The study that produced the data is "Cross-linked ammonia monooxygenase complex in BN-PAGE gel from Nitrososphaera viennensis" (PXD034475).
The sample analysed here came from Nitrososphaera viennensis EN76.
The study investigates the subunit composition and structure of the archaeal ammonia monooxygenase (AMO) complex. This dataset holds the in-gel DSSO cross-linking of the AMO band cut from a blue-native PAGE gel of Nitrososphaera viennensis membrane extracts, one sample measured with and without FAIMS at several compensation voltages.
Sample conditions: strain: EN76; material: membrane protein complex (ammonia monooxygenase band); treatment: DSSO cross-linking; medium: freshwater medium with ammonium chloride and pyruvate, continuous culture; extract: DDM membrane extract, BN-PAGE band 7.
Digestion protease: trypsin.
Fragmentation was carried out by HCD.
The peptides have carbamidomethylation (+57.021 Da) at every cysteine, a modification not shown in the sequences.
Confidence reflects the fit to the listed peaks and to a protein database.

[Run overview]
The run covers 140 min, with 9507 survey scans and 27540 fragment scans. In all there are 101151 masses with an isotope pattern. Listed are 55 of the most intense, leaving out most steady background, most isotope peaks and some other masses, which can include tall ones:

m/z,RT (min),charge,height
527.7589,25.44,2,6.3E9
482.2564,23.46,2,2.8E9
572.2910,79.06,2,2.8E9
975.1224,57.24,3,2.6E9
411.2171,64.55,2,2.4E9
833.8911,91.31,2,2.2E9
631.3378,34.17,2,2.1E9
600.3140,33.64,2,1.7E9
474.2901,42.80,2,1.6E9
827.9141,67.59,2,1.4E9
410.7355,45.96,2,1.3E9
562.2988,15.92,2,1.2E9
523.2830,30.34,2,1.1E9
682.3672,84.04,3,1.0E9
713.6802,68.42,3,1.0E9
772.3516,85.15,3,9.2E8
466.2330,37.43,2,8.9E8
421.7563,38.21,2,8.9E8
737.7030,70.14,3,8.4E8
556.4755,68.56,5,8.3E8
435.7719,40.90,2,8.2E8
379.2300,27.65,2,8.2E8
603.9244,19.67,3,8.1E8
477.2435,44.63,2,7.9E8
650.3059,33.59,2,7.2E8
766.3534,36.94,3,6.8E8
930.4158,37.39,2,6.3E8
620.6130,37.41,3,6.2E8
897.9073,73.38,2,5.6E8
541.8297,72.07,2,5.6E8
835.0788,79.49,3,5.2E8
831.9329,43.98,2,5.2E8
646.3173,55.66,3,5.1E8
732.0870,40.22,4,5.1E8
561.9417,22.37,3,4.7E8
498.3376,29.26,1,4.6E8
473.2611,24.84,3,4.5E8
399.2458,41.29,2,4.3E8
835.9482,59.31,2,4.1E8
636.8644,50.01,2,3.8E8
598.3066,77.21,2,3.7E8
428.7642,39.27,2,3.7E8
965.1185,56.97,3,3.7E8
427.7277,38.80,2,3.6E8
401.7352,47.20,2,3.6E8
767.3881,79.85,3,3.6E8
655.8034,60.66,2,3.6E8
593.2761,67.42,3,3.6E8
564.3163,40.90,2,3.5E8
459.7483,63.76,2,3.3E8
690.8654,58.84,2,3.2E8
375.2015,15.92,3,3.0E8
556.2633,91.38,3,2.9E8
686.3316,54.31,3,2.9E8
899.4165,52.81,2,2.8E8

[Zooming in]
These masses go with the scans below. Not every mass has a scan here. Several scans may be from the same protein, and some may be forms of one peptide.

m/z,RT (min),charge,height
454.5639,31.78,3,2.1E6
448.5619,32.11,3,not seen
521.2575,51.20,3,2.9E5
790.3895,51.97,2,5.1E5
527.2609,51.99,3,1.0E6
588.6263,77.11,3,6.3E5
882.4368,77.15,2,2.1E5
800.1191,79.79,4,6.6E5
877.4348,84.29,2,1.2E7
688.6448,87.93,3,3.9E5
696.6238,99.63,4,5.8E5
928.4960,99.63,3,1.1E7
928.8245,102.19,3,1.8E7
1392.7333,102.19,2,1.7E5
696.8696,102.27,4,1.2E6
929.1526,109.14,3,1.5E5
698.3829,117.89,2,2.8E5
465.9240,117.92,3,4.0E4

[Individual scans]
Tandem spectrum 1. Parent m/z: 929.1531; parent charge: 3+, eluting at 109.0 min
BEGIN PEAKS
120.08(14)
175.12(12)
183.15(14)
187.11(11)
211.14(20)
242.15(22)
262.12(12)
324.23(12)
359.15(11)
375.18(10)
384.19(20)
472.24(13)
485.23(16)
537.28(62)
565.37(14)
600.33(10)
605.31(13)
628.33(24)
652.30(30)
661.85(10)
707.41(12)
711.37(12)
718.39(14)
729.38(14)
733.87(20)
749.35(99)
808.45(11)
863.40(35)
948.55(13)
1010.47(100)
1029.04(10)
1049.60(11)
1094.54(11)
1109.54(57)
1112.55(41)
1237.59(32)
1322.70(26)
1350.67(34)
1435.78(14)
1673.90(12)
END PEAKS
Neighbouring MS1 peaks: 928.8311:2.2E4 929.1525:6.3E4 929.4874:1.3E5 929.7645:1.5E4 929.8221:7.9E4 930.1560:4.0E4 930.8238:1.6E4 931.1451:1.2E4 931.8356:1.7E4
Ion assignments:
- 175.12: y1 +R
- 537.28: y5
- 652.30: y6 +N(deam)
- 749.35: y7 +P
- 375.18: y7 2+
- 863.40: y8 +N
- 1010.47: y9 +F
- 1109.54: y10 +V
- 1237.59: y11 +Q
- 1350.67: y12 +L
- 1673.90: y15 +PLI
- 1029.04: y19 2+
- 472.24: b5
- 628.33: b7 +GV
- 729.38: b8 +T
- 1112.55: b12
- 1322.70: b14 +PL
- 1435.78: b15 +I
- 711.37: b8-H2O
- 1094.54: b12-H2O
- 600.33: a7
- 183.15: internal PL-CO
- 211.14: internal PL
- 242.15: internal LQ
- 262.12: internal FN
- 324.23: internal PLI
- 359.15: internal SGN(deam)V
- 384.19: internal PTGQ
- 565.37: internal PLILQ
- 120.08: imm(F)
Candidate: ISGN(deam)VGVTPTGQPLILQVFNPN(deam)GAAYR
Confidence in the match: very likely, 90%

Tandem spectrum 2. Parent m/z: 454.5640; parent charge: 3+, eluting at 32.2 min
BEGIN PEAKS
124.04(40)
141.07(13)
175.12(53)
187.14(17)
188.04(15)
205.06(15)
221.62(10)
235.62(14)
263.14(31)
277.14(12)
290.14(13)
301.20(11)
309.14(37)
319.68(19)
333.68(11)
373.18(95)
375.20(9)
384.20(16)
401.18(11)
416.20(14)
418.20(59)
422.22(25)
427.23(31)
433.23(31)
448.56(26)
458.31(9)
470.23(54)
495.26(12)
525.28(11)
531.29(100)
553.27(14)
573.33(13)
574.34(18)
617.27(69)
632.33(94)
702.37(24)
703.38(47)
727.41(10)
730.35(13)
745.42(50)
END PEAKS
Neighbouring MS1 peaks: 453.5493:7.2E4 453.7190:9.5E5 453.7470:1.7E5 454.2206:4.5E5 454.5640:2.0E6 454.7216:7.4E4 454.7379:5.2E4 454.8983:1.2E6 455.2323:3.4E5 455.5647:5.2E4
Ion assignments:
- 175.12: y1 +R
- 290.14: y2 +D
- 418.20: y3 +Q
- 531.29: y4 +L
- 632.33: y5 +T
- 745.42: y6 +L
- 495.26: y8 2+ +PM(ox)
- 373.18: b3 +TRD
- 470.23: b4 +P
- 235.62: b4 2+
- 617.27: b5 +M(ox)
- 309.14: b5 2+
- 730.35: b6 +L
- 416.20: b7 2+ +T
- 401.18: y3-NH3
- 727.41: y6-H2O
- 553.27: b5-CH4SO
- 433.23: parent-CH4SO 3+
- 448.56: parent-H2O 3+
Candidate: TRDPM(ox)LTLQDR
Confidence in the match: near certain, 99%

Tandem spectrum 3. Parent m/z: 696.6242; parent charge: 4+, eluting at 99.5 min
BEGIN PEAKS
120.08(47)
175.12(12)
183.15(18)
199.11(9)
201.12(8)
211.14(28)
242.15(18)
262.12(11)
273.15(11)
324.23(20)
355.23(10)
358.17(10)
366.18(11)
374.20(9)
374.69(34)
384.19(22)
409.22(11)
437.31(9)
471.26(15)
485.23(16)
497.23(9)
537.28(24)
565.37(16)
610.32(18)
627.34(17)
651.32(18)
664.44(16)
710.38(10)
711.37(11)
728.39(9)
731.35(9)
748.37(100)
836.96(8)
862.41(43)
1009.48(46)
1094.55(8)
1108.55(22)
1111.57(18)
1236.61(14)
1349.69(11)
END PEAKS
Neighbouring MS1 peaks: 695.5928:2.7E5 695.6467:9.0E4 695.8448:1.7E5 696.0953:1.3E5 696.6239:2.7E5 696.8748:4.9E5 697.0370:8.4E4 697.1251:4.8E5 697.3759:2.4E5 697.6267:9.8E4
Ion assignments:
- 175.12: y1 +R
- 409.22: y3 +AY
- 537.28: y5 +GA
- 651.32: y6 +N
- 748.37: y7 +P
- 374.69: y7 2+
- 862.41: y8 +N
- 1009.48: y9 +F
- 1108.55: y10 +V
- 1236.61: y11 +Q
- 1349.69: y12 +L
- 836.96: y15 2+ +PLI
- 201.12: b2 +IS
- 471.26: b5 +GNV
- 627.34: b7 +GV
- 728.39: b8 +T
- 1111.57: b12
- 731.35: y7-NH3
- 366.18: y7-NH3 2+
- 610.32: b7-NH3
- 710.38: b8-H2O
- 711.37: b8-NH3
- 1094.55: b12-NH3
- 183.15: internal PL-CO
- 199.11: internal TP
- 211.14: internal PL
- 242.15: internal LQ
- 262.12: internal FN
- 324.23: internal PLI
- 355.23: internal ILQ
- 358.17: internal SGNV
- 384.19: internal PTGQ
- 437.31: internal PLIL
- 565.37: internal PLILQ
- 664.44: internal PLILQV
- 120.08: imm(F)
Candidate: ISGNVGVTPTGQPLILQVFNPNGAAYR
Confidence in the match: near certain, 99%

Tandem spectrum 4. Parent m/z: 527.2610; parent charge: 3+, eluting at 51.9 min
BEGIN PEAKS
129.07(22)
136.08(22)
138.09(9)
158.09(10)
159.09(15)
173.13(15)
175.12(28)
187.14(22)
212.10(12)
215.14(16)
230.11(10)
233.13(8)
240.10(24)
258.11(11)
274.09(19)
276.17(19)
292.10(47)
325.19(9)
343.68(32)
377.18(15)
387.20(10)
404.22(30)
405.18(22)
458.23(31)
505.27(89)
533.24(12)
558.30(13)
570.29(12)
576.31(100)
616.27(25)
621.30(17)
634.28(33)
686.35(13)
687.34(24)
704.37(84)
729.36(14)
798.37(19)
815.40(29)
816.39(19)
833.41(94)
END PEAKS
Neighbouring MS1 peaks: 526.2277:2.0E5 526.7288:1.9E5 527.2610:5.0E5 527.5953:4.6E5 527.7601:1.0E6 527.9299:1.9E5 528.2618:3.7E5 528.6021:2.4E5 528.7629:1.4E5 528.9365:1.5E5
Ion assignments:
- 175.12: y1 +R
- 276.17: y2 +T
- 404.22: y3 +Q
- 505.27: y4 +T
- 576.31: y5 +A
- 704.37: y6 +Q
- 833.41: y7 +E
- 292.10: b3 +GSM(ox)
- 405.18: b4 +I
- 533.24: b5 +Q
- 634.28: b6 +T
- 158.09: y1-NH3
- 387.20: y3-NH3
- 558.30: y5-H2O
- 686.35: y6-H2O
- 687.34: y6-NH3
- 343.68: y6-H2O 2+
- 815.40: y7-H2O
- 816.39: y7-NH3
- 274.09: b3-H2O
- 570.29: b6-CH4SO
- 616.27: b6-H2O
- 729.36: b7-H2O
- 377.18: a4
- 187.14: internal TI-CO
- 212.10: internal QT-H2O
- 215.14: internal TI
- 230.11: internal QT
- 240.10: internal EQ-H2O
- 258.11: internal EQ
Candidate: GSM(ox)IQTIEQATQTR
Confidence in the match: near certain, 99%

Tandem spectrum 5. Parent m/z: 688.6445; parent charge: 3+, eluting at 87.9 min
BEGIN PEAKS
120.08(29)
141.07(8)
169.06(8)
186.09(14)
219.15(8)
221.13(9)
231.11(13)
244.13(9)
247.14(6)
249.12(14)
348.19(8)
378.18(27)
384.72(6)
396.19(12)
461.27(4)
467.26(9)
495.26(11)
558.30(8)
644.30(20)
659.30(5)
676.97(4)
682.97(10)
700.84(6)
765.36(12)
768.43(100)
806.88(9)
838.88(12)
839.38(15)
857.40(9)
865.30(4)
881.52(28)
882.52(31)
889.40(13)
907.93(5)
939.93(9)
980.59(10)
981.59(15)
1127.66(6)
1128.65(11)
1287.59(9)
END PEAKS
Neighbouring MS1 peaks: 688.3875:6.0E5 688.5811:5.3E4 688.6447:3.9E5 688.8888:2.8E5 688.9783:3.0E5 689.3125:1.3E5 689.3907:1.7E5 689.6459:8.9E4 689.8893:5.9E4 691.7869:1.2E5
Ion assignments:
- 244.13: y2 +PQ
- 865.30: y7
- 1287.59: y11
- 186.09: b2 +AN
- 169.06: b2-NH3
- 682.97: parent-NH3 3+
Candidate: ANTTM(ox)EIPVLLEENPNPQ with a calcium ion in place of two protons (+37.947 Da) (unlocalised)
Confidence in the match: toss-up, 40%
Competing matches: something unlisted - toss-up, 60%

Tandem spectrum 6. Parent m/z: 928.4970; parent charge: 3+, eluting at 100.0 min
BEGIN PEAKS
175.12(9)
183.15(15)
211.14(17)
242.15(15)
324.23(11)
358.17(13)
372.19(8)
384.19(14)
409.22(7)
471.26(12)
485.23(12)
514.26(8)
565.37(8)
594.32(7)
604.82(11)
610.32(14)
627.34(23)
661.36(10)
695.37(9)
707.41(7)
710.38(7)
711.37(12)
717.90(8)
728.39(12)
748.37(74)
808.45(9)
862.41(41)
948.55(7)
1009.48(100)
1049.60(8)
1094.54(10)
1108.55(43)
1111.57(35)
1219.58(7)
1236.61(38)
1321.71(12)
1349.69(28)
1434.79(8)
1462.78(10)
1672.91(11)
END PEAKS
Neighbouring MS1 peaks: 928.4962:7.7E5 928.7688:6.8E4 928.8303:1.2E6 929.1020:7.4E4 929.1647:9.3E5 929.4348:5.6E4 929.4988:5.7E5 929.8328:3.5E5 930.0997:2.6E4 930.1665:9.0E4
Same neutral mass as scan 3, in a different charge state and at about the same time. The peaks in common include scan 3's y1, y3, y7, y8, y9, y10, y11 and y12.
Ion assignments:
- 175.12: y1 +R
- 409.22: y3 +AY
- 748.37: y7
- 862.41: y8 +N
- 1009.48: y9 +F
- 1108.55: y10 +V
- 1236.61: y11 +Q
- 1349.69: y12 +L
- 1462.78: y13 +I
- 1672.91: y15 +PL
- 372.19: b4
- 471.26: b5 +V
- 627.34: b7 +GV
- 728.39: b8 +T
- 1111.57: b12
- 1321.71: b14 +PL
- 1434.79: b15 +I
- 1219.58: y11-NH3
- 610.32: b7-NH3
- 710.38: b8-H2O
- 711.37: b8-NH3
- 1094.54: b12-NH3
- 183.15: internal PL-CO
- 211.14: internal PL
- 242.15: internal LQ
- 324.23: internal PLI
- 358.17: internal SGNV
- 384.19: internal PTGQ
- 565.37: internal PLILQ
- 594.32: internal PTGQPL
Candidate: ISGNVGVTPTGQPLILQVFNPNGAAYR
Confidence in the match: near certain, 99%

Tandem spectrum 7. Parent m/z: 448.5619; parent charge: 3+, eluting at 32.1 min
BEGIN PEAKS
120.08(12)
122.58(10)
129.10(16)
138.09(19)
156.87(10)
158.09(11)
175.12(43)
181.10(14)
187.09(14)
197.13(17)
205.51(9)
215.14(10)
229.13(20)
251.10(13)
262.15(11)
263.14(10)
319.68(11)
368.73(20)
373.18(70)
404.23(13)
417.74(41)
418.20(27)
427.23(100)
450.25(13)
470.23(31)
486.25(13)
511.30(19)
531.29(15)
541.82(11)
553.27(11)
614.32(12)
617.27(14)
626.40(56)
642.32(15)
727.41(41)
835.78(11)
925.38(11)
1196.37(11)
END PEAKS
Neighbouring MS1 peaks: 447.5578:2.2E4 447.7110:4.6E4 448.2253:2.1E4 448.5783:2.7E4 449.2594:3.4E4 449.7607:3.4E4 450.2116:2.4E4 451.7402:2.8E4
Relative to scan 2, this peptide measures about 18.01 Da lighter. The peaks in common include that scan's b3, b4, b5, y1, y3 and y4. Shifted by that mass, divided by the ion's charge: that scan's y5 to 614.32, y6 to 727.41, y8 2+ to 486.25.
Ion assignments:
- 175.12: y1 +R
- 418.20: y3 +QD
- 531.29: y4 +L
- 614.32: y5 +T(-h2o)
- 727.41: y6 +L
- 486.25: y8 2+ +PM(ox)
- 373.18: b3 +TRD
- 470.23: b4 +P
- 617.27: b5 +M(ox)
- 158.09: y1-NH3
- 553.27: b5-CH4SO
- 427.23: parent-CH4SO 3+
Candidate: TRDPM(ox)LT(-h2o)LQDR
Confidence in the match: very likely, 90%

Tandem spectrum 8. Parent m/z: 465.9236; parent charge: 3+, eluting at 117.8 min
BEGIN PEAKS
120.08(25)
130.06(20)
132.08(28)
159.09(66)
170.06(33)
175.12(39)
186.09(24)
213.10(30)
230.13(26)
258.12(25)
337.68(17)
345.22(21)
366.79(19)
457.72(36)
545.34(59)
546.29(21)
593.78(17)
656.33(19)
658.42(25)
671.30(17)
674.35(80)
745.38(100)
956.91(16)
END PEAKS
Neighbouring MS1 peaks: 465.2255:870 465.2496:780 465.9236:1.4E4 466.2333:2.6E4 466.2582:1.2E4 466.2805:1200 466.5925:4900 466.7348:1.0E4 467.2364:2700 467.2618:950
Ion assignments:
- 175.12: y1 +R
- 345.22: y3 +LG
- 545.34: y5 +SI
- 658.42: y6 +L
- 186.09: b2 +NA
- 120.08: imm(F)
Candidate: NAFYEILSILGR
Confidence in the match: very likely, 90%

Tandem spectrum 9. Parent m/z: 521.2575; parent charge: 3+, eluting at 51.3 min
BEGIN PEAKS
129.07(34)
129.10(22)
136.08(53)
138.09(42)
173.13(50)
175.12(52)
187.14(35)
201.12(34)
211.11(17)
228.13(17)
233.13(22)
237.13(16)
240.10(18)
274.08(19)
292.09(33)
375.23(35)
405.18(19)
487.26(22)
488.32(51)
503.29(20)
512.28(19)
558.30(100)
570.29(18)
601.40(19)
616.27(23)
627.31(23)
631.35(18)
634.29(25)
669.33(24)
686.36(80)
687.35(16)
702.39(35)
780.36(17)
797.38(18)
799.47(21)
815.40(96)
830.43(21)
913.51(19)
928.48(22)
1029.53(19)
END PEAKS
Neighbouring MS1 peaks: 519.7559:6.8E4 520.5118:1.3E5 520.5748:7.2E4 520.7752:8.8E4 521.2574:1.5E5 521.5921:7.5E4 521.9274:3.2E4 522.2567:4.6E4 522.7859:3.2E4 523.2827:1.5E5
Ion assignments:
- 175.12: y1 +R
- 487.26: y4 +T(-h2o)QT
- 558.30: y5 +A
- 686.36: y6 +Q
- 815.40: y7 +E
- 928.48: y8 +I
- 1029.53: y9 +T
- 292.09: b3 +GSM(ox)
- 405.18: b4 +I
- 634.29: b6 +QT
- 669.33: y6-NH3
- 797.38: y7-H2O
- 570.29: y10-H2O 2+
- 274.08: b3-H2O
- 616.27: b6-H2O
Candidate: GSM(ox)IQTIEQAT(-h2o)QTR
Confidence in the match: toss-up, 45%
Competing matches: GSM(ox)IQTIEQATQT(-h2o)R - toss-up, 45%
The peaks do not settle the modification site.

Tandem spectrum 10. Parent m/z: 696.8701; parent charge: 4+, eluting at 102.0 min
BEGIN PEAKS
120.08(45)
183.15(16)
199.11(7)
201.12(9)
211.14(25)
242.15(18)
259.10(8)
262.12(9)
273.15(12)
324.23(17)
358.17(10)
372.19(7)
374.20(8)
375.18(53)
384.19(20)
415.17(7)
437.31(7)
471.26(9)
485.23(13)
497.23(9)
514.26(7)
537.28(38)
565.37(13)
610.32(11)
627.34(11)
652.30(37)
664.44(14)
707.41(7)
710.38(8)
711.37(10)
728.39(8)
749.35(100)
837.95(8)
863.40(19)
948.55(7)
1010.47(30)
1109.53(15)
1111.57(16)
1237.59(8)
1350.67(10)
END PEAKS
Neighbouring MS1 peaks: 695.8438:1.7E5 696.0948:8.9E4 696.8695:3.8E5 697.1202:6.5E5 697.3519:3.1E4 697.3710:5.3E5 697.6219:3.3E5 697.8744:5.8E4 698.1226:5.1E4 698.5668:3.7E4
Relative to scan 1, the neutral mass is about 0.99 Da lighter. The peaks in common include that scan's y6, y7, y7 2+, y8, y9, y10, y11 and y12. Shifted by that mass: that scan's b5 to 471.26, b7 to 627.34, b8 to 728.39, b12 to 1111.57.
Ion assignments:
- 537.28: y5
- 652.30: y6 +N(deam)
- 749.35: y7 +P
- 375.18: y7 2+
- 863.40: y8 +N
- 1010.47: y9 +F
- 1109.53: y10 +V
- 1237.59: y11 +Q
- 1350.67: y12 +L
- 201.12: b2 +IS
- 372.19: b4 +GN
- 471.26: b5 +V
- 627.34: b7 +GV
- 728.39: b8 +T
- 1111.57: b12
- 610.32: b7-NH3
- 710.38: b8-H2O
- 711.37: b8-NH3
- 183.15: internal PL-CO
- 199.11: internal TP
- 211.14: internal PL
- 242.15: internal LQ
- 259.10: internal SGN
- 262.12: internal FN
- 324.23: internal PLI
- 358.17: internal SGNV
- 384.19: internal PTGQ
- 437.31: internal PLIL
- 565.37: internal PLILQ
- 664.44: internal PLILQV
- 120.08: imm(F)
Candidate: ISGNVGVTPTGQPLILQVFNPN(deam)GAAYR
Confidence in the match: near certain, 99%

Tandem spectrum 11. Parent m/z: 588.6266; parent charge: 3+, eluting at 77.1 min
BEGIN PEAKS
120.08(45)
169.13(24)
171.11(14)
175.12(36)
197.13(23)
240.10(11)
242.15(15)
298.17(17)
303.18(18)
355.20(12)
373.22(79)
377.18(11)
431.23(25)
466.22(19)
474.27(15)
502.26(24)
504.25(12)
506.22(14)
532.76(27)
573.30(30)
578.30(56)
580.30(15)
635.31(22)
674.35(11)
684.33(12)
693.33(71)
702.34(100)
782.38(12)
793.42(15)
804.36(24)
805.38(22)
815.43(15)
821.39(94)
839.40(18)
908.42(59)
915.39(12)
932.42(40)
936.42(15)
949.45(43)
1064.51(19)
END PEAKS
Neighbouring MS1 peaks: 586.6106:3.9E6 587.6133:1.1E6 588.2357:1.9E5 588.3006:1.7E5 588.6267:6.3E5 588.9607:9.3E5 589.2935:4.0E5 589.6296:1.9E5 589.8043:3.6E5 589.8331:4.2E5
Ion assignments:
- 175.12: y1 +R
- 303.18: y2 +Q
- 431.23: y3 +Q
- 578.30: y4 +F
- 693.33: y5 +D
- 821.39: y6 +Q
- 949.45: y7 +Q
- 197.13: b2 +PV
- 298.17: b3 +T
- 355.20: b4 +G
- 502.26: b5 +F
- 573.30: b6 +A
- 702.34: b7 +E
- 815.43: b8 +I
- 804.36: y6-NH3
- 932.42: y7-NH3
- 466.22: y7-H2O 2+
- 684.33: b7-H2O
- 169.13: a2
- 474.27: a5
- 674.35: a7
- 242.15: internal IQ
- 377.18: internal TGFA
- 120.08: imm(F)
Candidate: PVTGFAEIQQDFQQR
Confidence in the match: near certain, 99%

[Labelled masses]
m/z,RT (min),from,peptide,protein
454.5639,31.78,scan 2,TRDPM(ox)LTLQDR,ecr
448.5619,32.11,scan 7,TRDPM(ox)LT(-h2o)LQDR,ecr
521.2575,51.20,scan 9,GSM(ox)IQTIEQAT(-h2o)QTR (site uncertain),ecr
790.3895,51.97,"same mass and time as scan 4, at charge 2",GSM(ox)IQTIEQATQTR,ecr
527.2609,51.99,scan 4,GSM(ox)IQTIEQATQTR,ecr
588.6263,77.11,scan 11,PVTGFAEIQQDFQQR,PDZ domain-containing protein (A0A060HMI8)
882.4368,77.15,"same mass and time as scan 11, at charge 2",PVTGFAEIQQDFQQR,PDZ domain-containing protein (A0A060HMI8)
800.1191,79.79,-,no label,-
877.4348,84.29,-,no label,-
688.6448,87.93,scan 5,ANTTM(ox)EIPVLLEENPNPQ with a calcium ion in place of two protons (+37.947 Da) (unlocalised) (only a guess),"PDZ domain-containing protein (A0A060HMI8), if the peptide is right"
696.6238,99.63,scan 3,ISGNVGVTPTGQPLILQVFNPNGAAYR,PEFG-CTERM sorting domain-containing protein (A0A060HPV9)
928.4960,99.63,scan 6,ISGNVGVTPTGQPLILQVFNPNGAAYR,PEFG-CTERM sorting domain-containing protein (A0A060HPV9)
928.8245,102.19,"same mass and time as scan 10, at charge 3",ISGNVGVTPTGQPLILQVFNPN(deam)GAAYR,PEFG-CTERM sorting domain-containing protein (A0A060HPV9)
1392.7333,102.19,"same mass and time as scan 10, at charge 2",ISGNVGVTPTGQPLILQVFNPN(deam)GAAYR,PEFG-CTERM sorting domain-containing protein (A0A060HPV9)
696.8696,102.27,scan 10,ISGNVGVTPTGQPLILQVFNPN(deam)GAAYR,PEFG-CTERM sorting domain-containing protein (A0A060HPV9)
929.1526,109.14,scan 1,ISGN(deam)VGVTPTGQPLILQVFNPN(deam)GAAYR,PEFG-CTERM sorting domain-containing protein (A0A060HPV9)
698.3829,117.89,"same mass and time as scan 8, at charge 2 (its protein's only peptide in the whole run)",NAFYEILSILGR,dpo (rests on one peptide)
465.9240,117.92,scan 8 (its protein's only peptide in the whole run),NAFYEILSILGR,dpo (rests on one peptide)

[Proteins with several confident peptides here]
- Scans 2, 4, 7 and 9: 2 peptides of Exosome complex RNA-binding protein (ecr, A0A060HLZ5). These scans cover residues 71-81 and 107-120 of its 229 residues.